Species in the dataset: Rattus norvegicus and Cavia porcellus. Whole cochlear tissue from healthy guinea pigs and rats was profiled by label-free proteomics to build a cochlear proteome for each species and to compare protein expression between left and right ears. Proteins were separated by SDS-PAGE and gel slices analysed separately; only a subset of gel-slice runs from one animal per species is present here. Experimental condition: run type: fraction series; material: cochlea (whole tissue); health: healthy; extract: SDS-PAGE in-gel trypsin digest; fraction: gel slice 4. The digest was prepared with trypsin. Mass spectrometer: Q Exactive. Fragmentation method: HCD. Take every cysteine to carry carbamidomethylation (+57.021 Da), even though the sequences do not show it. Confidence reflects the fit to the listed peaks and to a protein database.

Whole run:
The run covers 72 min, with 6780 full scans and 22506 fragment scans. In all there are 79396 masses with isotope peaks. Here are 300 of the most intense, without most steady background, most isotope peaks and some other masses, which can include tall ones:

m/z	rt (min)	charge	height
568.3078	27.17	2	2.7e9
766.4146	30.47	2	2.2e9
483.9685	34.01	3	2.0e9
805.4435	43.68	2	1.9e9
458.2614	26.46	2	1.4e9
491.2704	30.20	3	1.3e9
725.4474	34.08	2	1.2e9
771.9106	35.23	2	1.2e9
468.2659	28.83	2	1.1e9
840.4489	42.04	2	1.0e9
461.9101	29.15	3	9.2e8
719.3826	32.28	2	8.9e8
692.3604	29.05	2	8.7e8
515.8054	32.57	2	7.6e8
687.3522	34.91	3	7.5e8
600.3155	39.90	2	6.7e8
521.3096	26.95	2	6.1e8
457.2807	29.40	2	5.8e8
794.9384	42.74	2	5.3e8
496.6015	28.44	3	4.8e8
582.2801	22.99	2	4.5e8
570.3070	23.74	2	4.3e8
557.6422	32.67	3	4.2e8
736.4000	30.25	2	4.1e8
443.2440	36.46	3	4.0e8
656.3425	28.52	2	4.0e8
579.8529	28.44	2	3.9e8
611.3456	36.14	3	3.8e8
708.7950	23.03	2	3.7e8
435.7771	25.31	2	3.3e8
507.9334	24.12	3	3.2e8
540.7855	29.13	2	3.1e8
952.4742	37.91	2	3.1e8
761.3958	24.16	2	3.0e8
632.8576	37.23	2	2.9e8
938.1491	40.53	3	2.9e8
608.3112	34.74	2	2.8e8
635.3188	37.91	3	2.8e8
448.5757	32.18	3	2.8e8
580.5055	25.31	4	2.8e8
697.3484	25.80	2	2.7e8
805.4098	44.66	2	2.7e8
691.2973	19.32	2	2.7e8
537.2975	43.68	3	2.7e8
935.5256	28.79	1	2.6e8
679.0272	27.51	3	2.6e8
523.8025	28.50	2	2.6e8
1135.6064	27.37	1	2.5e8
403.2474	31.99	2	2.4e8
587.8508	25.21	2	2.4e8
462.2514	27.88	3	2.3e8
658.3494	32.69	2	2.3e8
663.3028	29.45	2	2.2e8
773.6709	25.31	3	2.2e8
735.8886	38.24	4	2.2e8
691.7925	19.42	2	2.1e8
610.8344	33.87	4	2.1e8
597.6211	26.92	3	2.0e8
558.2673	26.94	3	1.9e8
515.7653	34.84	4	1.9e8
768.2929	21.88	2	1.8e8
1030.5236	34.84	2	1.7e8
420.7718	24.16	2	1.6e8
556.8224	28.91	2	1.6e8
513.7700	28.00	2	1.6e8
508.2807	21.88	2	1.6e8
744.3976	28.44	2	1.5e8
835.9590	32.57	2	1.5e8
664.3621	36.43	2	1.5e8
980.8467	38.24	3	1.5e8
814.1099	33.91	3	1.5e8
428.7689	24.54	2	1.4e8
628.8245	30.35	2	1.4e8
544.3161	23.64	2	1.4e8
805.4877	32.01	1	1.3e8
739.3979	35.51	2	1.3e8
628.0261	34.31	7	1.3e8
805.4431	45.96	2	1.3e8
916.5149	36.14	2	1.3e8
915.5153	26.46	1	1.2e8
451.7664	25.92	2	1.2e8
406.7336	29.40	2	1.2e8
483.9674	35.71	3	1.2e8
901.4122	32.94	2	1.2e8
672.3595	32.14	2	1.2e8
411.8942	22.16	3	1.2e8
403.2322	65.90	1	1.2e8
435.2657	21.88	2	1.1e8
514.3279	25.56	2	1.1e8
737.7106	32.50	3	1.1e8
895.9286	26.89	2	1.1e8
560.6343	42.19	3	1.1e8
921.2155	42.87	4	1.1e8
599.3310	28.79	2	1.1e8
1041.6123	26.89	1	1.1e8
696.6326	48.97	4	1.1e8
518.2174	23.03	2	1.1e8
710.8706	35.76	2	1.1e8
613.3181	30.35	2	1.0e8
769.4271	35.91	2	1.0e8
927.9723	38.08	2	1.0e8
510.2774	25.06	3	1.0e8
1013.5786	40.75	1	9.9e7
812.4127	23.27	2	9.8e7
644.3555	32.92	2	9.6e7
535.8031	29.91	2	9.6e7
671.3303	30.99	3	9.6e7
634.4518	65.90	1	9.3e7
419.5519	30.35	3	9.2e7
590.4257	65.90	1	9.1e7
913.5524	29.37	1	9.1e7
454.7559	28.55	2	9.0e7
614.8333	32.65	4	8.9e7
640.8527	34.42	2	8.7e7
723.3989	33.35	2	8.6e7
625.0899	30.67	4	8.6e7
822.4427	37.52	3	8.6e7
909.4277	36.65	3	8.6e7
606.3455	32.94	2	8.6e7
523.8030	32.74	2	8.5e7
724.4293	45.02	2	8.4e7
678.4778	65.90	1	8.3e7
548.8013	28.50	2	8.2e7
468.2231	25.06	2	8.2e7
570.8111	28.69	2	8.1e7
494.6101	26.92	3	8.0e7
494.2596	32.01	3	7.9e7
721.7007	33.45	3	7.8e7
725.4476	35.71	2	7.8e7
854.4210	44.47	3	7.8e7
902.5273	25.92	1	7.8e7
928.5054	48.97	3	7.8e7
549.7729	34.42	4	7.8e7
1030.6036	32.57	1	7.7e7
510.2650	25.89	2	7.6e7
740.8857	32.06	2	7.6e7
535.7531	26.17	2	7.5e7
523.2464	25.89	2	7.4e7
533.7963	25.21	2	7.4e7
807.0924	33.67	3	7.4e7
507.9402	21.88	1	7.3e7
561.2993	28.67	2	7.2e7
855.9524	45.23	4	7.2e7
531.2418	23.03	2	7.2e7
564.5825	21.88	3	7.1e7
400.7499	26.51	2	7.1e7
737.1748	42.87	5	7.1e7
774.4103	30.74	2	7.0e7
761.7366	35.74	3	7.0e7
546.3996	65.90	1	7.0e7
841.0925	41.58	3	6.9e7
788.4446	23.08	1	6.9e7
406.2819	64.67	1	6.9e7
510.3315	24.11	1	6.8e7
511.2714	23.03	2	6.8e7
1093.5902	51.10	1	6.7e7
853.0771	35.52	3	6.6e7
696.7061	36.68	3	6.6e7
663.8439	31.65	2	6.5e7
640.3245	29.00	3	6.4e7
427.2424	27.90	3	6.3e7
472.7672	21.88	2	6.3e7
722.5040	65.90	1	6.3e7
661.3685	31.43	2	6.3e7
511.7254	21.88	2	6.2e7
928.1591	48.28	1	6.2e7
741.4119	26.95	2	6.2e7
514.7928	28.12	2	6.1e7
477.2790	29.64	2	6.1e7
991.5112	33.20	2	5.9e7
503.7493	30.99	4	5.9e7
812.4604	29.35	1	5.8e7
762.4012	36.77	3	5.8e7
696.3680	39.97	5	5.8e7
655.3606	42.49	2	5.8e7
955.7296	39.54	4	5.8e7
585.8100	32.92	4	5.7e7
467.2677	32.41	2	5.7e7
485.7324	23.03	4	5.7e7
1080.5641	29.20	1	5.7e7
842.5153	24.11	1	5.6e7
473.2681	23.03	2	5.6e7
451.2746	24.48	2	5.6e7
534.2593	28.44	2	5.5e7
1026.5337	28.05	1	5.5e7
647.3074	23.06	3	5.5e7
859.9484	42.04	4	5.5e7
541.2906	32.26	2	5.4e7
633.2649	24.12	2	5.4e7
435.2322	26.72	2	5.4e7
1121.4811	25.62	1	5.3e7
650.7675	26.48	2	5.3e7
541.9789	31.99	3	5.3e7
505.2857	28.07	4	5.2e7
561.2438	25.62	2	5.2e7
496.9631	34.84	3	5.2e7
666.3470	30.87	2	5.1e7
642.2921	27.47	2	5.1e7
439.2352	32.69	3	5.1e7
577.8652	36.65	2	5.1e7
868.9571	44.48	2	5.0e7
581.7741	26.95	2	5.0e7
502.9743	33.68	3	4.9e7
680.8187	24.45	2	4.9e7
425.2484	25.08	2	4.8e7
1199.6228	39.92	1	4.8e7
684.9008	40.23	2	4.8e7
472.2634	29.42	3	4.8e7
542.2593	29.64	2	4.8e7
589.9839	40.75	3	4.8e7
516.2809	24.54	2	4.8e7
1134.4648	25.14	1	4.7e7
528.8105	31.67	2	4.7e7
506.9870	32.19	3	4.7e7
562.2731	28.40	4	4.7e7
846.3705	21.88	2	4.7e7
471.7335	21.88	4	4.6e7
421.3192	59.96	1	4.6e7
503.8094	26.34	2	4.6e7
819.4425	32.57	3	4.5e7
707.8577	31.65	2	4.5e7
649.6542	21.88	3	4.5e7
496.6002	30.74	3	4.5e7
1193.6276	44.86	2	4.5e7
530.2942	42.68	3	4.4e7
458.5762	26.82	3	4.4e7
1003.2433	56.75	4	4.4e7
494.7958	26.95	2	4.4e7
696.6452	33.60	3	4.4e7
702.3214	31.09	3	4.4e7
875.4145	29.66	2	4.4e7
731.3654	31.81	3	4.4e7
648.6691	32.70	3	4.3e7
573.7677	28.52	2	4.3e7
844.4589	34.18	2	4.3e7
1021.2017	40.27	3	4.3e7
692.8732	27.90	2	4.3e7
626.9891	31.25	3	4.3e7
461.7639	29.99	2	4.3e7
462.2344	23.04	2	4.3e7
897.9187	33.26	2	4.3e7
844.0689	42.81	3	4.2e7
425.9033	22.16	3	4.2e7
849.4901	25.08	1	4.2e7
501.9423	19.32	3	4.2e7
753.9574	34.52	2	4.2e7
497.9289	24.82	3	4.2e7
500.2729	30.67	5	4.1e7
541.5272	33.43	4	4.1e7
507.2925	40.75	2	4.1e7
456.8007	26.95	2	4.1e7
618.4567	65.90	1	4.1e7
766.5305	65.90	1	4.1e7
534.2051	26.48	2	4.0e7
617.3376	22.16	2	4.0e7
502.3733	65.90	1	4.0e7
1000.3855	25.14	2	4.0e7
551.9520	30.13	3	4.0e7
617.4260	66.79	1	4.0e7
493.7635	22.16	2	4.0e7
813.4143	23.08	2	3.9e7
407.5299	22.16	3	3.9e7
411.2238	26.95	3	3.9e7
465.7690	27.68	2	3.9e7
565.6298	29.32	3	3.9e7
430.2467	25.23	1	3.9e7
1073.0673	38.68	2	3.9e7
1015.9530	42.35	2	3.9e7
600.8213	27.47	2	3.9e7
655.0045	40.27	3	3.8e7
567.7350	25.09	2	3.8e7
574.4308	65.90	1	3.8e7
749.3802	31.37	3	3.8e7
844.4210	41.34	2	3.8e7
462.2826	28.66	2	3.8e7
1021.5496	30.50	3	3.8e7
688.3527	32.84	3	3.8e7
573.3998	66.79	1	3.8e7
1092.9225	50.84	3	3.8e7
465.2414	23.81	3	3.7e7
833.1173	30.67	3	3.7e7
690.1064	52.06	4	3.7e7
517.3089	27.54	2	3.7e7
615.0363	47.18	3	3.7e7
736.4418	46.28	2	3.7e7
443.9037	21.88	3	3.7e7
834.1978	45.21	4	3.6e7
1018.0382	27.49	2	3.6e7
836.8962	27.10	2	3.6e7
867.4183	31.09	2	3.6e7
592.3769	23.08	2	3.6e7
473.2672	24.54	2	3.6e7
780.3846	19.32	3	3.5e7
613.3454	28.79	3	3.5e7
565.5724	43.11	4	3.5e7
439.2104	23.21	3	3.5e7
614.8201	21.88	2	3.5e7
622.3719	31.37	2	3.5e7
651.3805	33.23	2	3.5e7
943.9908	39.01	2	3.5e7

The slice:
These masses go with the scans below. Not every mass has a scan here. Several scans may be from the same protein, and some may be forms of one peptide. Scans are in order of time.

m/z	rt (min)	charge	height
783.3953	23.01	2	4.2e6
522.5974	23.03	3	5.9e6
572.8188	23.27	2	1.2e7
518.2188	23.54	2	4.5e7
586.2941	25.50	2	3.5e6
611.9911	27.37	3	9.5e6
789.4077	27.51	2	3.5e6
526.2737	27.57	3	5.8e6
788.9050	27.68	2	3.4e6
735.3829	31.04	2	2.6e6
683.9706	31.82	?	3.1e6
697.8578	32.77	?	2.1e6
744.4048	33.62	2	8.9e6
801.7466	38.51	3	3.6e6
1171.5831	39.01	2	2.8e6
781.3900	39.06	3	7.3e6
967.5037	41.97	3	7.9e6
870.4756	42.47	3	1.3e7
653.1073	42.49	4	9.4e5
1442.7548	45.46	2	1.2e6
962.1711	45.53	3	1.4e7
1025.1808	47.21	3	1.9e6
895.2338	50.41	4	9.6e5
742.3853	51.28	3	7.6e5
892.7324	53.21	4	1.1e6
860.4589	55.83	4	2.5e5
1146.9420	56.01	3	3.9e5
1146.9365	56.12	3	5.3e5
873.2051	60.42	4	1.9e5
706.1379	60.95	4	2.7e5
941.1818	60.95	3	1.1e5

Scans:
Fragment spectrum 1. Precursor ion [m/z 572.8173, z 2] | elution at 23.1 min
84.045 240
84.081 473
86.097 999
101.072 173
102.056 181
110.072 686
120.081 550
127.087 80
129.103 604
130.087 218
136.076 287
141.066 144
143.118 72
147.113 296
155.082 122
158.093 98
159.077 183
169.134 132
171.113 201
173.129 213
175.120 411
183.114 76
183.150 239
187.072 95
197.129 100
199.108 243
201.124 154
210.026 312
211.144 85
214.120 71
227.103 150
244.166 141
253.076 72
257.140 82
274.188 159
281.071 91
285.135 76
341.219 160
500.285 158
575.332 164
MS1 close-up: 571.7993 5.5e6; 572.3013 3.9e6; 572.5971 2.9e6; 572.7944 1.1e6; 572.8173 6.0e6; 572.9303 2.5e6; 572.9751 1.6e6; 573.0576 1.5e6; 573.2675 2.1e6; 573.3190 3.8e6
Fragment matches:
| m/z | ion |
|---|---|
| 84.08 | immonium K-NH3 |
| 86.10 | immonium L/I |
| 129.10 | y1-H2O |
| 130.09 | y1-NH3 |
| 147.11 | y1 |
| 171.11 | a2 |
| 199.11 | b2 |
ID: TPITDAATGAVK [low]
Source protein: Very long-chain specific acyl-CoA dehydrogenase, mitochondrial (ACADVL, H0VVY4), if the peptide is right

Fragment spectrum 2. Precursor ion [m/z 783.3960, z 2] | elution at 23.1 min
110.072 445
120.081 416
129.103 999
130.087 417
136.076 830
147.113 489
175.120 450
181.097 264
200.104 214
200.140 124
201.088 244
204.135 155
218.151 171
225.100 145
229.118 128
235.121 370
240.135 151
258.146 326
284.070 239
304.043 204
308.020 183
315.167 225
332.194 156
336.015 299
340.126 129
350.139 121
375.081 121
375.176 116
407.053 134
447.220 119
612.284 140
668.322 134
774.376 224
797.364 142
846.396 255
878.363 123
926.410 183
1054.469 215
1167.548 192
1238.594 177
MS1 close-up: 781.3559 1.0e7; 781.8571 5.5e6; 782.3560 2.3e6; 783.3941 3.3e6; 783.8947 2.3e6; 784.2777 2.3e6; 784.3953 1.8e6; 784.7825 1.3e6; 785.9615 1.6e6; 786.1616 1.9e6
Fragment matches:
| m/z | ion |
|---|---|
| 136.08 | immonium Y |
| 175.12 | y1 |
| 200.14 | b2 |
| 668.32 | y5 |
| 797.36 | y6 |
| 926.41 | y7 |
| 1054.47 | y8 |
| 1167.55 | y9 |
| 1238.59 | y10 |
ID: KAQALQEECGYLR [high]
Source protein: IF rod domain-containing protein (Nefh, H0W8Q3)

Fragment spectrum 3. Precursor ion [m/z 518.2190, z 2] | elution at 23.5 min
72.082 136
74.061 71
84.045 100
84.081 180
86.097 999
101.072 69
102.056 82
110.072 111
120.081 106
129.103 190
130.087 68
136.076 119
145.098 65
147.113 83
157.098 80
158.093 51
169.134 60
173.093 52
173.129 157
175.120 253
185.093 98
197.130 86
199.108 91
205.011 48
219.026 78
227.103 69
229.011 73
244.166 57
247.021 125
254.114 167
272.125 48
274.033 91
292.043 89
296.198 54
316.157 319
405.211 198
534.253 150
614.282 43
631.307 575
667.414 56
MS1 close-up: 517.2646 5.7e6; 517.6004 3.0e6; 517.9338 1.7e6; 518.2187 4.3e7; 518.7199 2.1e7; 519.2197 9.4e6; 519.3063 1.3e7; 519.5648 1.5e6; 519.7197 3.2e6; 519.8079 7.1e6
Fragment matches: none made
ID: not identified

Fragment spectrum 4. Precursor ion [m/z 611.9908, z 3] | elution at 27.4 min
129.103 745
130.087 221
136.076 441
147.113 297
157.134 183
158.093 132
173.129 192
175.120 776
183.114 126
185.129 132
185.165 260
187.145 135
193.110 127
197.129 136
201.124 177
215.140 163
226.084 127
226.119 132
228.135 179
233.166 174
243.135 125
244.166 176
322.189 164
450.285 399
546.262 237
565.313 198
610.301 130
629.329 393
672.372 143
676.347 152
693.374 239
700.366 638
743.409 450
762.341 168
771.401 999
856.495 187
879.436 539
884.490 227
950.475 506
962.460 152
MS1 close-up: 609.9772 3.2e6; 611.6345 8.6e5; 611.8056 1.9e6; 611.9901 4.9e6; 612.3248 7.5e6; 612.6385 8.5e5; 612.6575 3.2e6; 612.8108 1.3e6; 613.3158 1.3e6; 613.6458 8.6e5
Fragment matches:
| m/z | ion |
|---|---|
| 157.13 | AL-CO internal |
| 158.09 | y1-NH3 |
| 175.12 | y1 |
| 185.13 | AL internal |
| 215.14 | EL-CO internal |
| 243.14 | EL internal |
| 322.19 | y2 |
| 450.29 | y3 |
| 565.31 | y4 |
| 629.33 | b5 |
| 672.37 | a6 |
| 676.35 | y5-NH3 |
| 693.37 | y5 |
| 700.37 | b6 |
| 743.41 | a7 |
| 771.40 | b7 |
| 856.50 | a8 |
| 879.44 | y7 |
| 884.49 | b8 |
| 950.48 | y8 |
ID: TRELEAALAGEQDKFR [high]
Source protein: Lamin B2 (LOC100730501, A0A286XTM8)

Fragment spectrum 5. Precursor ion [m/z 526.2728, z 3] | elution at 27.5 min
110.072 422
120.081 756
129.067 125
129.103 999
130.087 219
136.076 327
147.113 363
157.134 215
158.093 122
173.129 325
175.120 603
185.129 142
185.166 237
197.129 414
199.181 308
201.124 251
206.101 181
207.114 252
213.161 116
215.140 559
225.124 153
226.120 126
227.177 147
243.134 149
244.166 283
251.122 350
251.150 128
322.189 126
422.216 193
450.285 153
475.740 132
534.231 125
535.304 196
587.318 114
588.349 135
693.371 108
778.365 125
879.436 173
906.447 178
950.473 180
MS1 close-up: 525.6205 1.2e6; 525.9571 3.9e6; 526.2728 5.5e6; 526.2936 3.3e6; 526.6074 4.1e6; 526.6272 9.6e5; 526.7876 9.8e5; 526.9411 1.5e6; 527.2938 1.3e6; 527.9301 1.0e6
Relative to scan 4, this peptide measures about 257.15 Da lighter. Recurring here: that scan's y1, y2, y3, y5, y7 and y8.
Fragment matches:
| m/z | ion |
|---|---|
| 120.08 | immonium F |
| 158.09 | y1-NH3 |
| 175.12 | y1 |
| 215.14 | a2 |
| 225.12 | b2-H2O |
| 243.13 | b2 |
| 322.19 | y2 |
| 450.29 | y3 |
| 475.74 | y8++ |
| 693.37 | y5 |
| 879.44 | y7 |
| 950.47 | y8 |
ID: ELEAALAGEQDKFR [high]
Source protein: Lamin B2 (LOC100730501, A0A286XTM8)

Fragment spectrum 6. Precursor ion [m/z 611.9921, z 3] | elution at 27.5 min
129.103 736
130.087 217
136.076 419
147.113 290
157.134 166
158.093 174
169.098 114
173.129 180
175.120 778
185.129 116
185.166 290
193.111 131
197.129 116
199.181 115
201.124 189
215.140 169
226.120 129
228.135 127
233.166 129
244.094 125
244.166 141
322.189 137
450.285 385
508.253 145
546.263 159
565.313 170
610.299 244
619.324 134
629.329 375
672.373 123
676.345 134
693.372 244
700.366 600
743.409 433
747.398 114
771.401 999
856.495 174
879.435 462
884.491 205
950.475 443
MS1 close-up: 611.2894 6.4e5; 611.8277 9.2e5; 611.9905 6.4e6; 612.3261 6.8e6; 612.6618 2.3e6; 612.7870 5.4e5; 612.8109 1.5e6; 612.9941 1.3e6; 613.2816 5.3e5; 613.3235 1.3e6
The same precursor as scan 4 and at about the same time. Shared peaks include that scan's b8, y1, y2, y3, y4, y5, y7 and y8.
Fragment matches:
| m/z | ion |
|---|---|
| 157.13 | AL-CO internal |
| 158.09 | y1-NH3 |
| 175.12 | y1 |
| 185.13 | AL internal |
| 244.09 | QD internal |
| 322.19 | y2 |
| 450.29 | y3 |
| 565.31 | y4 |
| 629.33 | b5 |
| 672.37 | a6 |
| 676.35 | y5-NH3 |
| 693.37 | y5 |
| 700.37 | b6 |
| 743.41 | a7 |
| 771.40 | b7 |
| 856.50 | a8 |
| 879.44 | y7 |
| 884.49 | b8 |
| 950.48 | y8 |
ID: TRELEAALAGEQDKFR [high]
Source protein: Lamin B2 (LOC100730501, A0A286XTM8)

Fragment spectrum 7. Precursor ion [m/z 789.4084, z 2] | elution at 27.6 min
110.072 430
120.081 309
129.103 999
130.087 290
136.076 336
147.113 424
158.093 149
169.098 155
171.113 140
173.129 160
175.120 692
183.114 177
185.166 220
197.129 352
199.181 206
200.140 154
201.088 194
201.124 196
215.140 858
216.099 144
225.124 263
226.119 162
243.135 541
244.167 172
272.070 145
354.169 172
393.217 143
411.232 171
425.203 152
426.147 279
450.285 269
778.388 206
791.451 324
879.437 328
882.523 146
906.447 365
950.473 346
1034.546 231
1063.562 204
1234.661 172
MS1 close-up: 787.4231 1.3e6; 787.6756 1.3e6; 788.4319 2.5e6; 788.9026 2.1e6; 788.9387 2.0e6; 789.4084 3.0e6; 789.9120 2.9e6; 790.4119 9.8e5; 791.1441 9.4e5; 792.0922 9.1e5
Fragment matches:
| m/z | ion |
|---|---|
| 120.08 | immonium F |
| 158.09 | y1-NH3 |
| 175.12 | y1 |
| 215.14 | a2 |
| 225.12 | b2-H2O |
| 243.14 | b2 |
| 354.17 | b3-H2O |
| 425.20 | b4-H2O |
| 450.29 | y3 |
| 879.44 | y7 |
| 950.47 | y8 |
| 1063.56 | y9 |
ID: ELEAALAGEQDKFR at M+1 [fairly high]
Source protein: Lamin B2 (LOC100730501, A0A286XTM8)

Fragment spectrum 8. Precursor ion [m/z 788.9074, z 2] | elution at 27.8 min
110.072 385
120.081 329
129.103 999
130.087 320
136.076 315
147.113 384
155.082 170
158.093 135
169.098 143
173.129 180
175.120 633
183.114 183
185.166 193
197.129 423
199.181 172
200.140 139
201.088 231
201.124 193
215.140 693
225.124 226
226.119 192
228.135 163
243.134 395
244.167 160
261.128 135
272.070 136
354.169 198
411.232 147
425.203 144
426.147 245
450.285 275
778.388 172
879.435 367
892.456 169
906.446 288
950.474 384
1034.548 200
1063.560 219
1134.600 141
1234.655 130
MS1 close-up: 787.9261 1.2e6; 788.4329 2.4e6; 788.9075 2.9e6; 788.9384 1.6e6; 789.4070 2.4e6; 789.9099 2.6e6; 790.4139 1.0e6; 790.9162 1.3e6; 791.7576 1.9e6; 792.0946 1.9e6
Same neutral mass as scan 5, in a different charge state and at about the same time. Shared peaks include that scan's b2, y1, y3, y7 and y8.
Fragment matches:
| m/z | ion |
|---|---|
| 120.08 | immonium F |
| 158.09 | y1-NH3 |
| 175.12 | y1 |
| 215.14 | a2 |
| 225.12 | b2-H2O |
| 243.13 | b2 |
| 354.17 | b3-H2O |
| 425.20 | b4-H2O |
| 450.29 | y3 |
| 879.44 | y7 |
| 950.47 | y8 |
| 1063.56 | y9 |
| 1134.60 | y10 |
ID: ELEAALAGEQDKFR [high]
Source protein: Lamin B2 (LOC100730501, A0A286XTM8)

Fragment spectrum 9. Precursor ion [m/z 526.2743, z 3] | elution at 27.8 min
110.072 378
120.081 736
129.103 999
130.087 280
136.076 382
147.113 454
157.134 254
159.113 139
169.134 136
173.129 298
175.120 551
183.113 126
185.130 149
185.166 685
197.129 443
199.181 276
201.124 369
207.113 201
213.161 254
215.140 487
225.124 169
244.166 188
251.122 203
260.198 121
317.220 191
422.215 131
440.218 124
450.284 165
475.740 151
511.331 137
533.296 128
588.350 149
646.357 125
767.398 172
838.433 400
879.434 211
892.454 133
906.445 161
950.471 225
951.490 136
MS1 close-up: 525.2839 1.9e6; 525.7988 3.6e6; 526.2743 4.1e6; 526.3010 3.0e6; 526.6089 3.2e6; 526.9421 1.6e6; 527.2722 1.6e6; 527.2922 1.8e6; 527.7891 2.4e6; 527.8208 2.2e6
Same neutral mass as scan 8, in a different charge state and at about the same time. The peaks in common include that scan's y1, y3, y7 and y8.
Fragment matches:
| m/z | ion |
|---|---|
| 120.08 | immonium F |
| 175.12 | y1 |
| 215.14 | a2 |
| 225.12 | b2-H2O |
| 440.22 | y7++ |
| 450.28 | y3 |
| 475.74 | y8++ |
| 879.43 | y7 |
| 950.47 | y8 |
ID: ELEAALAGEQDKFR [fairly high]
Source protein: Lamin B2 (LOC100730501, A0A286XTM8)

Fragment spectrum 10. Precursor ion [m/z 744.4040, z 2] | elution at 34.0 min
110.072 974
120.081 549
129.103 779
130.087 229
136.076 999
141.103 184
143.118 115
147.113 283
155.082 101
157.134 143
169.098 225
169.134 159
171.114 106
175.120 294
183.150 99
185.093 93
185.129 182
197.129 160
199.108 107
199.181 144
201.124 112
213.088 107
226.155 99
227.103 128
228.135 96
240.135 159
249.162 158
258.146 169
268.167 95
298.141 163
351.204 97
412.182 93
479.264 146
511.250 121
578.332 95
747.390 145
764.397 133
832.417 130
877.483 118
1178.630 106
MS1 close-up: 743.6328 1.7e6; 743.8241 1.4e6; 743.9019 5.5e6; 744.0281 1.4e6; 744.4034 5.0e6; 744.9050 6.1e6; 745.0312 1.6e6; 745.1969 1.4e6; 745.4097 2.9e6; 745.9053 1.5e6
Fragment matches:
| m/z | ion |
|---|---|
| 120.08 | immonium F |
| 129.10 | y1-H2O |
| 130.09 | y1-NH3 |
| 147.11 | y1 |
| 169.13 | a2 |
| 197.13 | b2 |
| 228.14 | VGA internal |
| 268.17 | b3 |
| 298.14 | PAE internal |
| 351.20 | y3 |
| 412.18 | PAEN internal |
| 479.26 | y5 |
| 511.25 | b5 |
| 578.33 | y6 |
| 764.40 | y8 |
| 877.48 | y9 |
ID: VPAENVLGEVGAGFK at M+1 [high]
Source protein: Very long-chain specific acyl-CoA dehydrogenase, mitochondrial (ACADVL, H0VVY4)

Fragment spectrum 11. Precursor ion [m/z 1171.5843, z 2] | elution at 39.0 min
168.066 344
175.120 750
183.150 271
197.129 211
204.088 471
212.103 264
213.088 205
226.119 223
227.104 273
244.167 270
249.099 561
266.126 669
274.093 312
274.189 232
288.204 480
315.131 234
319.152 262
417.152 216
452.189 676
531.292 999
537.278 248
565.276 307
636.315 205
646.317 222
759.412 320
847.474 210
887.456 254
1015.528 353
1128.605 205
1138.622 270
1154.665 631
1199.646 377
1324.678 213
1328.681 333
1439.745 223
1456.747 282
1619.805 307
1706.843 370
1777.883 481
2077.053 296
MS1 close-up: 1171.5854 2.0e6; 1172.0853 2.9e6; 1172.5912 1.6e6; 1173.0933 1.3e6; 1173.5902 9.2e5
Fragment matches:
| m/z | ion |
|---|---|
| 175.12 | y1 |
| 249.10 | b2-NH3 |
| 266.13 | b2 |
| 288.20 | y2 |
| 315.13 | QAD internal |
| 319.15 | b3-H2O |
| 452.19 | b4 |
| 531.29 | y4 |
| 537.28 | a5 |
| 565.28 | b5 |
| 636.32 | b6 |
| 646.32 | y5 |
| 759.41 | y6 |
| 887.46 | y7 |
| 1015.53 | y8 |
| 1128.61 | y9 |
| 1199.65 | y10 |
| 1328.68 | y11 |
| 1456.75 | y12 |
| 1619.81 | y13 |
| 1706.84 | y14 |
| 1777.88 | y15 |
| 2077.05 | y18 |
ID: HQADIASYQEAIQQLDNELR [high]
Source protein: IF rod domain-containing protein (Nefh, H0W8Q3)

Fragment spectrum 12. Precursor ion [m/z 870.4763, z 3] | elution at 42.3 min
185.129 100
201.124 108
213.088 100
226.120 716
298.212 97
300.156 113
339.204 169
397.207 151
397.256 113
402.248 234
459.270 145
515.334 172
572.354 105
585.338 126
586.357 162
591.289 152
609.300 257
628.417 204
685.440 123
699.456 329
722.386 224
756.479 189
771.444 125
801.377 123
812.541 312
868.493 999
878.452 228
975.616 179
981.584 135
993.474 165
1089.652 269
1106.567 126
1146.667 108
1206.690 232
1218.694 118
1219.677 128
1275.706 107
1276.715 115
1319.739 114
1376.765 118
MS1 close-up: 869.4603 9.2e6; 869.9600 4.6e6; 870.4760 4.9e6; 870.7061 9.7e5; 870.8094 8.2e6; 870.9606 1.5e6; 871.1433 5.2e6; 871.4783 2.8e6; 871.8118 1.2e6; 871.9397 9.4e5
Fragment matches:
| m/z | ion |
|---|---|
| 339.20 | LPQ internal |
| 397.21 | EGLP internal |
| 397.26 | y3 |
| 585.34 | y5 |
| 609.30 | PSVSTH internal |
| 771.44 | y7 |
| 868.49 | y8 |
| 981.58 | y9 |
| 1206.69 | y11 |
| 1376.77 | y13 |
ID: IGFGPTPFSLSEGLPQIPSVSTHIK [fairly high]
Source protein: IF rod domain-containing protein (Nefh, H0W8Q3)
Likely interfering peptide: ADIAFLIDGSFNIGQR (2+), giving b3 300.16, y8 878.45, y9 993.47, y10 1106.57

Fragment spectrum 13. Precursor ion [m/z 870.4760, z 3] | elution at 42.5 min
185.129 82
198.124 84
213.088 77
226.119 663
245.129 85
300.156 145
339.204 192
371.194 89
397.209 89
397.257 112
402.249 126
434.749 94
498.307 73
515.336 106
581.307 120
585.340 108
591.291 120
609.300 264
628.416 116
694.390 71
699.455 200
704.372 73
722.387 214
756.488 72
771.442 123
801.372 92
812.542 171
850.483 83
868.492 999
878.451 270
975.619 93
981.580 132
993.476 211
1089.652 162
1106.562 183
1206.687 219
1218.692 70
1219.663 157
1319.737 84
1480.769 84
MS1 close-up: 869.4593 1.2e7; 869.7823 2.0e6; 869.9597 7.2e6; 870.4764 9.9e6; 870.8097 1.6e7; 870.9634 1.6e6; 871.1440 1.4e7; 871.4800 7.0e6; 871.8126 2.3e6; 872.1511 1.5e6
The same precursor as scan 12 and at about the same time. The peaks in common include scan 12's y3, y5, y7, y8, y9 and y11.
Fragment matches:
| m/z | ion |
|---|---|
| 339.20 | LPQ internal |
| 397.21 | EGLP internal |
| 397.26 | y3 |
| 434.75 | y8++ |
| 498.31 | y4 |
| 585.34 | y5 |
| 609.30 | PSVSTH internal |
| 771.44 | y7 |
| 850.48 | y8-H2O |
| 868.49 | y8 |
| 981.58 | y9 |
| 1206.69 | y11 |
ID: IGFGPTPFSLSEGLPQIPSVSTHIK [fairly high]
Source protein: IF rod domain-containing protein (Nefh, H0W8Q3)
Likely interfering peptide: ADIAFLIDGSFNIGQR (2+), giving b3 300.16, b4 371.19, y8 878.45, y9 993.48, y10 1106.56

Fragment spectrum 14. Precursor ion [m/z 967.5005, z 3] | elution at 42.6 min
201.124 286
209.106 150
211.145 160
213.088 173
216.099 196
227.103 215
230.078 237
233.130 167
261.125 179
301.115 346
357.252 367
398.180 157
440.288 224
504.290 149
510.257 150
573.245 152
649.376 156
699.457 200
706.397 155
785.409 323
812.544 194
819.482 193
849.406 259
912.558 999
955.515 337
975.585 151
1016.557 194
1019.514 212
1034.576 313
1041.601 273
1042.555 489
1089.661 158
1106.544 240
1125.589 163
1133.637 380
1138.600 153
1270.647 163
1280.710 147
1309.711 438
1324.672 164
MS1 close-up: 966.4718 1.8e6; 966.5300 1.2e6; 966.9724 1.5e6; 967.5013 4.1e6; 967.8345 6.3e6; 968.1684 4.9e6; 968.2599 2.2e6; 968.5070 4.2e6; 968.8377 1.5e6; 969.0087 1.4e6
Fragment matches:
| m/z | ion |
|---|---|
| 201.12 | a2 |
| 216.10 | SGA internal |
| 357.25 | y3 |
| 440.29 | y4-CH4SO |
| 504.29 | y4 |
| 510.26 | y9++ |
| 649.38 | b6 |
| 706.40 | b7 |
| 785.41 | y7-CH4SO |
| 819.48 | b8 |
| 849.41 | y7 |
| 955.52 | y9-CH4SO |
| 1016.56 | b10-H2O |
| 1019.51 | y9 |
| 1034.58 | b10 |
| 1042.56 | y10-CH4SO |
| 1106.54 | y10 |
| 1133.64 | b11 |
| 1280.71 | b12 |
ID: EVLGHLGITNVFSGAADLSGITEDM(ox)PLK [fairly high]
Source protein: Alpha-1-antiproteinase F (P22324)

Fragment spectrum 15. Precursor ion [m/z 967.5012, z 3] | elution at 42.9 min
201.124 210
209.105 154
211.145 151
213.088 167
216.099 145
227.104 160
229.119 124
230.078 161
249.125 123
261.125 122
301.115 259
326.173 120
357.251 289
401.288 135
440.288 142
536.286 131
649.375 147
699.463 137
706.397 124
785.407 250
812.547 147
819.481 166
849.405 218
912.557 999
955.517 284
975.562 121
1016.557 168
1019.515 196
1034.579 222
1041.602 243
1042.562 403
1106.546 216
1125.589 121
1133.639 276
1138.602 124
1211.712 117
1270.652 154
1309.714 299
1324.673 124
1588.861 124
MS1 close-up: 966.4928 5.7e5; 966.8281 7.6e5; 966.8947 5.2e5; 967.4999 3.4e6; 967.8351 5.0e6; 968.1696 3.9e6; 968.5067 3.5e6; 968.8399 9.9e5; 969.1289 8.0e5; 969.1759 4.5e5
Same precursor as scan 14 and at about the same time. The peaks in common include scan 14's b7, b8, b10, b11, y3, y7, y9 and y10.
Fragment matches:
| m/z | ion |
|---|---|
| 201.12 | a2 |
| 216.10 | SGA internal |
| 229.12 | b2 |
| 357.25 | y3 |
| 440.29 | y4-CH4SO |
| 536.29 | b5 |
| 649.38 | b6 |
| 706.40 | b7 |
| 785.41 | y7-CH4SO |
| 819.48 | b8 |
| 849.41 | y7 |
| 955.52 | y9-CH4SO |
| 1016.56 | b10-H2O |
| 1019.52 | y9 |
| 1034.58 | b10 |
| 1106.55 | y10 |
| 1133.64 | b11 |
ID: EVLGHLGITNVFSGAADLSGITEDM(ox)PLK [fairly high]
Source protein: Alpha-1-antiproteinase F (P22324)

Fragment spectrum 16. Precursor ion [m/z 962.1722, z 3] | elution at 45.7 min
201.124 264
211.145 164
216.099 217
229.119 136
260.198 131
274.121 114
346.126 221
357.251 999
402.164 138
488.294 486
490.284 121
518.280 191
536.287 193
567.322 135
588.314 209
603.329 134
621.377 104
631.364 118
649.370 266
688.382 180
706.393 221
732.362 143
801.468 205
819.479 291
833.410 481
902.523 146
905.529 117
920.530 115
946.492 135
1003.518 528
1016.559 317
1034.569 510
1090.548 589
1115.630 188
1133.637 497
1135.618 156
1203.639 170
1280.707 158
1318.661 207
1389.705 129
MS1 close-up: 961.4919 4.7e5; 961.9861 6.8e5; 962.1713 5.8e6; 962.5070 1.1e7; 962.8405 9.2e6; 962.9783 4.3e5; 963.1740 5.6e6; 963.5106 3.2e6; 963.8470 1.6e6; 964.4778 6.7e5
Relative to scan 14, this peptide measures about 15.98 Da lighter. Shared peaks include scan 14's b6, b7, b8, b10, b11, b12 and y3. Shifted by that mass: that scan's y4 to 488.29, y7 to 833.41, y9 to 1003.52, y10 to 1090.55.
Fragment matches:
| m/z | ion |
|---|---|
| 201.12 | a2 |
| 211.15 | PL internal |
| 216.10 | TN internal |
| 229.12 | b2 |
| 260.20 | y2 |
| 346.13 | TED internal |
| 357.25 | y3 |
| 488.29 | y4 |
| 518.28 | b5-H2O |
| 536.29 | b5 |
| 567.32 | b11++ |
| 621.38 | a6 |
| 631.36 | b6-H2O |
| 649.37 | b6 |
| 688.38 | b7-H2O |
| 706.39 | b7 |
| 732.36 | y6 |
| 801.47 | b8-H2O |
| 819.48 | b8 |
| 833.41 | y7 |
| 902.52 | b9-H2O |
| 920.53 | b9 |
| 946.49 | y8 |
| 1003.52 | y9 |
| 1016.56 | b10-H2O |
| 1034.57 | b10 |
| 1090.55 | y10 |
| 1115.63 | b11-H2O |
| 1133.64 | b11 |
| 1203.64 | y11 |
| 1280.71 | b12 |
| 1318.66 | y12 |
| 1389.71 | y13 |
ID: EVLGHLGITNVFSGAADLSGITEDMPLK [high]
Source protein: Alpha-1-antiproteinase F (P22324)

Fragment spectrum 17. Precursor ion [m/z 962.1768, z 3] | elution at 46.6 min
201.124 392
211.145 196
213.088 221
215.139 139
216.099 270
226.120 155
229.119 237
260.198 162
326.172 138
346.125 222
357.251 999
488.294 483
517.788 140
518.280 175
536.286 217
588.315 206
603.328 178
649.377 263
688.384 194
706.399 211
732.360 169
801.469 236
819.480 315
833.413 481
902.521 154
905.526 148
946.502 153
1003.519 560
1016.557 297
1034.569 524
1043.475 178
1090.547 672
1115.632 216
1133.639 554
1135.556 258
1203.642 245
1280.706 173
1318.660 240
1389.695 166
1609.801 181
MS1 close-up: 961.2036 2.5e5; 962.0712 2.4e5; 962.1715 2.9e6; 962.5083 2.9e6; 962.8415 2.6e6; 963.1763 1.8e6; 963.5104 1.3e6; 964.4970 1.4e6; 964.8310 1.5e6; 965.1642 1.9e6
The same precursor as scan 16. Shared peaks include scan 16's y6, y7, y8, y9, y10, y11, y12 and y13.
Fragment matches:
| m/z | ion |
|---|---|
| 201.12 | a2 |
| 211.15 | PL internal |
| 215.14 | IT internal |
| 216.10 | TN internal |
| 229.12 | b2 |
| 260.20 | y2 |
| 346.13 | TED internal |
| 357.25 | y3 |
| 488.29 | y4 |
| 517.79 | b10++ |
| 518.28 | b5-H2O |
| 536.29 | b5 |
| 603.33 | y5 |
| 649.38 | b6 |
| 688.38 | b7-H2O |
| 706.40 | b7 |
| 732.36 | y6 |
| 801.47 | b8-H2O |
| 819.48 | b8 |
| 833.41 | y7 |
| 902.52 | b9-H2O |
| 946.50 | y8 |
| 1003.52 | y9 |
| 1016.56 | b10-H2O |
| 1034.57 | b10 |
| 1090.55 | y10 |
| 1115.63 | b11-H2O |
| 1133.64 | b11 |
| 1203.64 | y11 |
| 1280.71 | b12 |
| 1318.66 | y12 |
| 1389.70 | y13 |
ID: EVLGHLGITNVFSGAADLSGITEDMPLK [high]
Source protein: Alpha-1-antiproteinase F (P22324)

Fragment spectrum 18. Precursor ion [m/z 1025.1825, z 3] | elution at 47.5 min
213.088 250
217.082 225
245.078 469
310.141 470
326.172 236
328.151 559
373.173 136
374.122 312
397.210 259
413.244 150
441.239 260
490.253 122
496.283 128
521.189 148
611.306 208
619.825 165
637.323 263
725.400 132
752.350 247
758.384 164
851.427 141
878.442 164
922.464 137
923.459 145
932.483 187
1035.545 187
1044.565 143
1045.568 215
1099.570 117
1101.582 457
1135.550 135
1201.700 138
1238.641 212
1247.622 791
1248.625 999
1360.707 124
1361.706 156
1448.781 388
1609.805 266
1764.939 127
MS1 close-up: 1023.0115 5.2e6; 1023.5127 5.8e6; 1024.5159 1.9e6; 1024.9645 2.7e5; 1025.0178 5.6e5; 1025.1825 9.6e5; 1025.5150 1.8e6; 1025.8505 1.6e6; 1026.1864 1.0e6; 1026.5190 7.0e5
Fragment matches:
| m/z | ion |
|---|---|
| 374.12 | b3-H2O |
| 413.24 | DALL internal |
| 521.19 | b4-H2O |
| 611.31 | y12-NH3++ |
| 619.83 | y12++ |
| 1044.57 | y10 |
| 1101.58 | y11 |
| 1238.64 | y12 |
| 1448.78 | y14 |
ID: (ac)-MMSFSGADALLGSPFAPLHGGGSLHYALAR [low]
Source protein: IF rod domain-containing protein (Nefh, H0W8Q3), if the peptide is right

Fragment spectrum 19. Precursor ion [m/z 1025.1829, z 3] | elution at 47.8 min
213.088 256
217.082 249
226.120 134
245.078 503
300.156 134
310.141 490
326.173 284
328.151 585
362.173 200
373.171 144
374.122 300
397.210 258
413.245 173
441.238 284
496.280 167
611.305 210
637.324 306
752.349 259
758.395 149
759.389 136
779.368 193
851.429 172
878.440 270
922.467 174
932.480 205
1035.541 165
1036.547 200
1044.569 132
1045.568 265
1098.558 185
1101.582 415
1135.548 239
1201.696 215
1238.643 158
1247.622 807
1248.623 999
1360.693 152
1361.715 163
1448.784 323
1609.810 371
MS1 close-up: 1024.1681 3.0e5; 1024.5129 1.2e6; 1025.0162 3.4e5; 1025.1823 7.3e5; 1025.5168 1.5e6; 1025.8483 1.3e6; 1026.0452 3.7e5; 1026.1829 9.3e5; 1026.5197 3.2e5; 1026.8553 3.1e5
Fragment matches:
| m/z | ion |
|---|---|
| 374.12 | b3-H2O |
| 413.25 | y4-NH3 |
| 611.31 | y12-NH3++ |
| 1044.57 | y10 |
| 1101.58 | y11 |
| 1238.64 | y12 |
| 1448.78 | y14 |
ID: (ac)-MMSFSGADALLGSPFAPLHGGGSLHYALAR [low]
Source protein: IF rod domain-containing protein (Nefh, H0W8Q3), if the peptide is right

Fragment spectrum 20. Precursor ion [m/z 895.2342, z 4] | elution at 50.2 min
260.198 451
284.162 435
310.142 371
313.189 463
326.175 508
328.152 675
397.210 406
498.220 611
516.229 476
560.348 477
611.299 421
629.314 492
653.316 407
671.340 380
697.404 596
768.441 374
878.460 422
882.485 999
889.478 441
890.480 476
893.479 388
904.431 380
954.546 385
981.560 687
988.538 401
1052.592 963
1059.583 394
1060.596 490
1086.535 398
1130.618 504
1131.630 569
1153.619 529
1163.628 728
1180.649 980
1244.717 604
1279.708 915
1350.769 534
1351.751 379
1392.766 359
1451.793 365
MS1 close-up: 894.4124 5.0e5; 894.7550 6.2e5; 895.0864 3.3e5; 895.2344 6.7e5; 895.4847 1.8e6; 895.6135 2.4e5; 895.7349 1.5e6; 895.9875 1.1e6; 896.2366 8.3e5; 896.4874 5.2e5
Fragment matches:
| m/z | ion |
|---|---|
| 260.20 | y2 |
| 313.19 | LQA internal |
| 498.22 | b5-H2O |
| 516.23 | b5 |
| 560.35 | y5 |
| 611.30 | b6-H2O |
| 629.31 | b6 |
| 697.40 | y6 |
| 768.44 | y7 |
| 882.49 | y8 |
| 981.56 | y9 |
| 1052.59 | y10 |
| 1163.63 | y11-NH3 |
| 1180.65 | y11 |
| 1279.71 | y12 |
| 1350.77 | y13 |
| 1451.79 | y14 |
ID: SLEDALSQTASITLQAIAAQNTAVQAVNAHSNVLK [fairly high]
Source protein: MICOS complex subunit MIC60 (IMMT, H0VLA9)

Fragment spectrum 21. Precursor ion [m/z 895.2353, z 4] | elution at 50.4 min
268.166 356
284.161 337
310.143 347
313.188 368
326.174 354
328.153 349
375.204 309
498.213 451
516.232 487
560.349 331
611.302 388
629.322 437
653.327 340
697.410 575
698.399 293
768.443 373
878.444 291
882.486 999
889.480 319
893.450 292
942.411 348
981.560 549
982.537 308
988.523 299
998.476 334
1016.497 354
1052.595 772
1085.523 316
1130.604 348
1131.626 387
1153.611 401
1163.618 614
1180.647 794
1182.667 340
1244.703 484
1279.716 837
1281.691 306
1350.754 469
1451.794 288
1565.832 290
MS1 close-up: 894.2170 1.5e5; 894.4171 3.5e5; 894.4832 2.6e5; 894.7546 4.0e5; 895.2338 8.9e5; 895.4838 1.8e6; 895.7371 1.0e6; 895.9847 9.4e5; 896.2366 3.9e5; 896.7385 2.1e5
Same precursor as scan 20 and at about the same time. Recurring here: scan 20's y7, y8, y9, y10, y11, y12, y13 and y14.
Fragment matches:
| m/z | ion |
|---|---|
| 313.19 | LQA internal |
| 498.21 | b5-H2O |
| 516.23 | b5 |
| 560.35 | y5 |
| 611.30 | b6-H2O |
| 629.32 | b6 |
| 697.41 | y6 |
| 768.44 | y7 |
| 882.49 | y8 |
| 981.56 | y9 |
| 998.48 | b10-H2O |
| 1016.50 | b10 |
| 1052.60 | y10 |
| 1085.52 | b11-H2O |
| 1163.62 | y11-NH3 |
| 1180.65 | y11 |
| 1279.72 | y12 |
| 1281.69 | y25++ |
| 1350.75 | y13 |
| 1451.79 | y14 |
| 1565.83 | y15 |
ID: SLEDALSQTASITLQAIAAQNTAVQAVNAHSNVLK [fairly high]
Source protein: MICOS complex subunit MIC60 (IMMT, H0VLA9)

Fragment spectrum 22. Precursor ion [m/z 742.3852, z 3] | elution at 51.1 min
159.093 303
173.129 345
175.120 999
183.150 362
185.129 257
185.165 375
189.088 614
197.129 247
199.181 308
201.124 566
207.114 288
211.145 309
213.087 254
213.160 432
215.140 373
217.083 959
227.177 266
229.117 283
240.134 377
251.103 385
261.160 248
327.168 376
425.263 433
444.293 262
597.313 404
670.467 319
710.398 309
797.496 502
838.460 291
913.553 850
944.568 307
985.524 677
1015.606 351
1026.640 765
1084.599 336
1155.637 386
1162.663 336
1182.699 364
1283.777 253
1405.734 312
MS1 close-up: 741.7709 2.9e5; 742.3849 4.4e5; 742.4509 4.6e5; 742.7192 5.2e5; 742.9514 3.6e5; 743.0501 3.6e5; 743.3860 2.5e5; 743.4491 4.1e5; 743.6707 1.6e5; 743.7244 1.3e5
Fragment matches:
| m/z | ion |
|---|---|
| 175.12 | y1 |
| 189.09 | a2 |
| 217.08 | b2 |
| 425.26 | y3 |
| 597.31 | y5 |
| 710.40 | y6 |
| 838.46 | y7 |
| 985.52 | y8 |
| 1084.60 | y9 |
| 1155.64 | y10 |
| 1405.73 | y12 |
ID: SEVLDYLSYAVFQLGDLHR [high]
Source protein: procollagen-proline 4-dioxygenase (P4HA2, A0A286XCV7)
Likely interfering peptide: ISGSILNELIGLVR (2+), giving b2 201.12, y4 444.29, y6 670.47, y8 913.55, y9 1026.64, y12 1283.78

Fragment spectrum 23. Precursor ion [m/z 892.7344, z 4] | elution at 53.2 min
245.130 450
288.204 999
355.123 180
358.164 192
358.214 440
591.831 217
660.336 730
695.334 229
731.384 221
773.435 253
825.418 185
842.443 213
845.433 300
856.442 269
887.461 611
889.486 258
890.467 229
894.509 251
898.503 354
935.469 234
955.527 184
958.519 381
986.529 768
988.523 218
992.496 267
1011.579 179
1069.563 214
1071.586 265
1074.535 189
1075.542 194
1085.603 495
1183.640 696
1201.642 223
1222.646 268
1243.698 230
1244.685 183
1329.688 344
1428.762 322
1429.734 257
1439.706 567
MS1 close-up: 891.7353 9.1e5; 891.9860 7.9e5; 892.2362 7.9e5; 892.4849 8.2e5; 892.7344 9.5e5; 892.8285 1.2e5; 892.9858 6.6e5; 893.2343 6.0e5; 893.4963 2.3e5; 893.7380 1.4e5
Fragment matches:
| m/z | ion |
|---|---|
| 358.16 | LED internal |
| 660.34 | y5 |
| 731.38 | y6 |
| 845.43 | y7 |
| 856.44 | y15++ |
| 890.47 | y24+++ |
| 898.50 | b9 |
| 958.52 | y8 |
| 1011.58 | b10 |
| 1071.59 | y9 |
| 1183.64 | b12 |
| 1329.69 | y11 |
| 1428.76 | y12 |
ID: KIVTGGVQDLGDITTLEDPSVVEEILNAFQTHK at M+1 [fairly high]
Source protein: Acetyl-coenzyme A synthetase (ACSS1, H0W4V5)

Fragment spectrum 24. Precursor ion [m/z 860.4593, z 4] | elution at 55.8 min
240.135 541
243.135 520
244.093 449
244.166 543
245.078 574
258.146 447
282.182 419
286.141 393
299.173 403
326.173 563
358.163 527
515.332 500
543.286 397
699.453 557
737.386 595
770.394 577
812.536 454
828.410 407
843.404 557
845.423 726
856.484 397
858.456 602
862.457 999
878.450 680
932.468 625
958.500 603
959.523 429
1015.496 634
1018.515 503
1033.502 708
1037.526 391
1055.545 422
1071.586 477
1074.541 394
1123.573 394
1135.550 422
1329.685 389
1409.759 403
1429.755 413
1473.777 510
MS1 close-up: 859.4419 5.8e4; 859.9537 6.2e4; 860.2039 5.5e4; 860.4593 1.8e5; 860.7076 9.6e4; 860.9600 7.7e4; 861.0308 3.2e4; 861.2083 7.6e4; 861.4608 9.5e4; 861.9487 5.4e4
Fragment matches:
| m/z | ion |
|---|---|
| 770.39 | b8 |
| 828.41 | y7-NH3 |
| 845.42 | y7 |
| 958.50 | y8 |
| 1037.53 | b11-H2O |
| 1055.55 | b11 |
| 1071.59 | y9 |
| 1329.69 | y11 |
ID: IVTGGVQDLGDITTLEDPSVVEEILNAFQTHK [low]
Source protein: Acetyl-coenzyme A synthetase (ACSS1, H0W4V5), if the peptide is right

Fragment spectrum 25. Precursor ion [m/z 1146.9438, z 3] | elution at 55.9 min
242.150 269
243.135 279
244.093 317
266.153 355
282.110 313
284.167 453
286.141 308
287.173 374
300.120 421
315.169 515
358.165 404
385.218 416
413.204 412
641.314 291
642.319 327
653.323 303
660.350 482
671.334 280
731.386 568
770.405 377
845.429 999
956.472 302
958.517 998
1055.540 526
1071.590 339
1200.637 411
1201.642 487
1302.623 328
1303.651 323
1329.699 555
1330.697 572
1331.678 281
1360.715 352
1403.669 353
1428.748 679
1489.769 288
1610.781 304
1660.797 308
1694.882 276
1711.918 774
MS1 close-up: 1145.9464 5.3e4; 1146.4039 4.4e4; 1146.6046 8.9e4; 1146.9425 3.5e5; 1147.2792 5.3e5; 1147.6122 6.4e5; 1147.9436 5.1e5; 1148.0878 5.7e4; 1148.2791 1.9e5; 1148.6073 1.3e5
Fragment matches:
| m/z | ion |
|---|---|
| 243.14 | LE internal |
| 244.09 | QD internal |
| 282.11 | DPS-H2O internal |
| 284.17 | y2 |
| 286.14 | DLG internal |
| 300.12 | DPS internal |
| 315.17 | VTGG internal |
| 385.22 | y3 |
| 641.31 | PSVVEE internal |
| 660.35 | y5 |
| 731.39 | y6 |
| 770.41 | b8 |
| 845.43 | y7 |
| 958.52 | y8 |
| 1055.54 | b11 |
| 1071.59 | y9 |
| 1200.64 | y10 |
| 1201.64 | y10 M+1 |
| 1329.70 | y11 |
| 1330.70 | y11 M+1 |
| 1428.75 | y12 |
| 1694.88 | y15-NH3 |
| 1711.92 | y15 |
ID: IVTGGVQDLGDITTLEDPSVVEEILNAFQTHK [fairly high]
Source protein: Acetyl-coenzyme A synthetase (ACSS1, H0W4V5)

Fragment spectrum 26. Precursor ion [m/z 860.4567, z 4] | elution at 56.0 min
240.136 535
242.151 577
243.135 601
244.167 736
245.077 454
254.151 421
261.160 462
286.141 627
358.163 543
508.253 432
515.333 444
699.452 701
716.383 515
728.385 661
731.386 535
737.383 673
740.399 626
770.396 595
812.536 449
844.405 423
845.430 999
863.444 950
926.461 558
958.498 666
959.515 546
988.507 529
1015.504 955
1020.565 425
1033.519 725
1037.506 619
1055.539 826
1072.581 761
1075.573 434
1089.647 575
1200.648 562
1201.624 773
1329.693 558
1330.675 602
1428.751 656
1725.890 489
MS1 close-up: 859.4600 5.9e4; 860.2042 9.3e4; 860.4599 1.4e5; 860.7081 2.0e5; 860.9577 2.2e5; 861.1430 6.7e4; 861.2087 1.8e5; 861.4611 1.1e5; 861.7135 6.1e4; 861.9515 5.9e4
The same neutral mass as scan 25, at another charge and at about the same time. The peaks in common include that scan's b8, b11, y6, y7, y8, y10, y11 and y12.
Fragment matches:
| m/z | ion |
|---|---|
| 286.14 | DLG internal |
| 358.16 | LED internal |
| 731.39 | y6 |
| 770.40 | b8 |
| 845.43 | y7 |
| 958.50 | y8 |
| 1037.51 | b11-H2O |
| 1055.54 | b11 |
| 1200.65 | y10 |
| 1329.69 | y11 |
| 1428.75 | y12 |
ID: IVTGGVQDLGDITTLEDPSVVEEILNAFQTHK [fairly high]
Source protein: Acetyl-coenzyme A synthetase (ACSS1, H0W4V5)

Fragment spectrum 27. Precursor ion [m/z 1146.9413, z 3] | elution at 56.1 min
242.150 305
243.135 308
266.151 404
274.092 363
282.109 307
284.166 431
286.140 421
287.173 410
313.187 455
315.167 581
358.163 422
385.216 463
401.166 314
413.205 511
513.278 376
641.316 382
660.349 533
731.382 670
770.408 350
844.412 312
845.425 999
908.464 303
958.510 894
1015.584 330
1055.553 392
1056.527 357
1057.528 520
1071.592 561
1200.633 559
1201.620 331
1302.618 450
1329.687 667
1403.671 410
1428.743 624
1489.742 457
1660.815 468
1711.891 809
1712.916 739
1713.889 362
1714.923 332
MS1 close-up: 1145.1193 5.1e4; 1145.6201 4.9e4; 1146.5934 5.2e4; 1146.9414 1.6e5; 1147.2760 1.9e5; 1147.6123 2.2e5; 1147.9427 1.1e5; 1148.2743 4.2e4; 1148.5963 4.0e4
The same neutral mass as scan 26, in a different charge state and at about the same time. Recurring here: scan 26's b8, y6, y7, y8, y10, y11 and y12.
Fragment matches:
| m/z | ion |
|---|---|
| 243.14 | LE internal |
| 286.14 | DLG internal |
| 315.17 | VTGG internal |
| 358.16 | LED internal |
| 385.22 | y3 |
| 401.17 | DLGD internal |
| 513.28 | y4 |
| 641.32 | PSVVEE internal |
| 660.35 | y5 |
| 731.38 | y6 |
| 770.41 | b8 |
| 845.43 | y7 |
| 958.51 | y8 |
| 1071.59 | y9 |
| 1200.63 | y10 |
| 1329.69 | y11 |
| 1428.74 | y12 |
| 1711.89 | y15 |
ID: IVTGGVQDLGDITTLEDPSVVEEILNAFQTHK [fairly high]
Source protein: Acetyl-coenzyme A synthetase (ACSS1, H0W4V5)

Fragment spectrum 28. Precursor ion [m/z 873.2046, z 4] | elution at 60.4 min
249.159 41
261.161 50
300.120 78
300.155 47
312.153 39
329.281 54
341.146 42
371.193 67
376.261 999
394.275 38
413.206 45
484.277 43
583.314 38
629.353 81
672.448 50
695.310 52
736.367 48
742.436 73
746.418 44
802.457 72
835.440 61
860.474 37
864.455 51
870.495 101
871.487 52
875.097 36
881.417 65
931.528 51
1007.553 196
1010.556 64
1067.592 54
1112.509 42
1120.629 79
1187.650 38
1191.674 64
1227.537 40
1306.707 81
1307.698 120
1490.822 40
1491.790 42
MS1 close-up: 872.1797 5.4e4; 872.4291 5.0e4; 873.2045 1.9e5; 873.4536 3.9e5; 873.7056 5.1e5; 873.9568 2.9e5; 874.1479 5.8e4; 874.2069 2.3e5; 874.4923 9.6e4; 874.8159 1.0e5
Fragment matches:
| m/z | ion |
|---|---|
| 300.16 | AID internal |
| 312.15 | b3-H2O |
| 371.19 | AIDA internal |
| 413.21 | b4-H2O |
| 629.35 | y5 |
| 742.44 | y6 |
| 802.46 | y14++ |
| 870.50 | y7 |
| 1007.55 | y8 |
| 1010.56 | y18++ |
| 1120.63 | y9 |
| 1191.67 | y10 |
| 1306.71 | y11 |
| 1490.82 | y13 |
ID: DTLTEEETQFYISETVLAIDAIHQLGFIHR [fairly high]
Source protein: non-specific serine/threonine protein kinase (Stk38l, A0ABK0LVI7, Rattus norvegicus)

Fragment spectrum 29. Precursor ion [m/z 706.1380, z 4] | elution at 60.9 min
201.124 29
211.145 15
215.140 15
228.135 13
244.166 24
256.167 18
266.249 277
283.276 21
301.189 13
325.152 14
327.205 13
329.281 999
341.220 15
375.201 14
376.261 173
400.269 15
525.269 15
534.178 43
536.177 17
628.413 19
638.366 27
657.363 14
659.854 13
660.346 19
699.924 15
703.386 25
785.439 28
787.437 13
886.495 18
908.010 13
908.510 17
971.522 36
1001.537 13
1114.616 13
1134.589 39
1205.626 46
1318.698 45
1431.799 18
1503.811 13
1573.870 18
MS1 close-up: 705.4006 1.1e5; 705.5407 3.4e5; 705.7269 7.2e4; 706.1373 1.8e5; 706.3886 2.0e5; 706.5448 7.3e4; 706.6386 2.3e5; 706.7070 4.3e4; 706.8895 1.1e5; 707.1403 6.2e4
Fragment matches:
| m/z | ion |
|---|---|
| 201.12 | b2 |
| 244.17 | y2 |
| 400.27 | y3 |
| 659.85 | y10++ |
| 785.44 | y6 |
| 787.44 | y13++ |
| 908.01 | y16++ |
| 908.51 | y16++ M+1 |
| 971.52 | y7 |
| 1134.59 | y8 |
| 1205.63 | y9 |
| 1318.70 | y10 |
| 1431.80 | y11 |
| 1503.81 | b16 |
| 1573.87 | y13 |
ID: SLSATTLVSM(ox)GALAAILAYWFTHRPK [fairly high]
Source protein: Long-chain-fatty-acid--CoA ligase (ACSL6, H0VM53)

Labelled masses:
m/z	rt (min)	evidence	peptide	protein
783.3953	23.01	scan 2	KAQALQEECGYLR	Nefh
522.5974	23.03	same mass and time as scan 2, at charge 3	KAQALQEECGYLR	Nefh
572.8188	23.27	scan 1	TPITDAATGAVK (uncertain)	ACADVL, if the peptide is right
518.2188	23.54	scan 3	unknown	-
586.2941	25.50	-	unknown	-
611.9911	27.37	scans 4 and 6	TRELEAALAGEQDKFR	Lamin B2 (A0A286XTM8)
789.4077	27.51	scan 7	ELEAALAGEQDKFR at M+1	Lamin B2 (A0A286XTM8)
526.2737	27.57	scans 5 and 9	ELEAALAGEQDKFR	Lamin B2 (A0A286XTM8)
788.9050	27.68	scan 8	ELEAALAGEQDKFR	Lamin B2 (A0A286XTM8)
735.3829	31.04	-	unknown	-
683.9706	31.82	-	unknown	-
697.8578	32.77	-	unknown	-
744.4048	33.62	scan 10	VPAENVLGEVGAGFK at M+1	ACADVL
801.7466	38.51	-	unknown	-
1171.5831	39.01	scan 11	HQADIASYQEAIQQLDNELR	Nefh
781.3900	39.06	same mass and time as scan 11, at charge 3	HQADIASYQEAIQQLDNELR	Nefh
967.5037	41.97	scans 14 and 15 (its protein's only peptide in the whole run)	EVLGHLGITNVFSGAADLSGITEDM(ox)PLK	Alpha-1-antiproteinase F (P22324) (rests on one peptide)
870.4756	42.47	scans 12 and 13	IGFGPTPFSLSEGLPQIPSVSTHIK	Nefh
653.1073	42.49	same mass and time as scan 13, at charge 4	IGFGPTPFSLSEGLPQIPSVSTHIK	Nefh
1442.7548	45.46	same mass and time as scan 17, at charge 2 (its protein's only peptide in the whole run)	EVLGHLGITNVFSGAADLSGITEDMPLK	Alpha-1-antiproteinase F (P22324) (rests on one peptide)
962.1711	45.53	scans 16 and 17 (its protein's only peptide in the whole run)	EVLGHLGITNVFSGAADLSGITEDMPLK	Alpha-1-antiproteinase F (P22324) (rests on one peptide)
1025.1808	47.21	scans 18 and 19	(ac)-MMSFSGADALLGSPFAPLHGGGSLHYALAR (uncertain)	Nefh, if the peptide is right
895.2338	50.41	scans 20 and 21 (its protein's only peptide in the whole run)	SLEDALSQTASITLQAIAAQNTAVQAVNAHSNVLK	IMMT (rests on one peptide)
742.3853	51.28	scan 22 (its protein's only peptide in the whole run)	SEVLDYLSYAVFQLGDLHR	P4HA2 (rests on one peptide)
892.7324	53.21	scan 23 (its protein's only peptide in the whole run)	KIVTGGVQDLGDITTLEDPSVVEEILNAFQTHK at M+1	ACSS1 (rests on one peptide)
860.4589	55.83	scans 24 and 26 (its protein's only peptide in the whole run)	IVTGGVQDLGDITTLEDPSVVEEILNAFQTHK	ACSS1 (rests on one peptide)
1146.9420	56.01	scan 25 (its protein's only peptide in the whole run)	IVTGGVQDLGDITTLEDPSVVEEILNAFQTHK	ACSS1 (rests on one peptide)
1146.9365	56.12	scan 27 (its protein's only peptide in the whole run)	IVTGGVQDLGDITTLEDPSVVEEILNAFQTHK	ACSS1 (rests on one peptide)
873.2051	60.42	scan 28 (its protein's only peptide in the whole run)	DTLTEEETQFYISETVLAIDAIHQLGFIHR	Stk38l (rests on one peptide)
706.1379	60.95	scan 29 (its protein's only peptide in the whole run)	SLSATTLVSM(ox)GALAAILAYWFTHRPK	ACSL6 (rests on one peptide)
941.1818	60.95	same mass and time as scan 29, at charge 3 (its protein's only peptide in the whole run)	SLSATTLVSM(ox)GALAAILAYWFTHRPK	ACSL6 (rests on one peptide)

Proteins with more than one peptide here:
- Scans 2, 11, 12 and 13: 3 peptides of IF rod domain-containing protein (Nefh, H0W8Q3). These scans cover residues 200-212, 334-353 and 394-418 of its 1064 residues. Scans 18 and 19 may belong here too.
- Scans 4, 5, 6, 7, 8 and 9: 2 peptides of Lamin B2 (LOC100730501, A0A286XTM8). These scans cover residues 322-337 of its 617 residues.
- Scans 23, 25, 26 and 27: 2 peptides of Acetyl-coenzyme A synthetase (ACSS1, H0W4V5). These scans cover residues 608-640 of its 647 residues. Scan 24 may belong here too.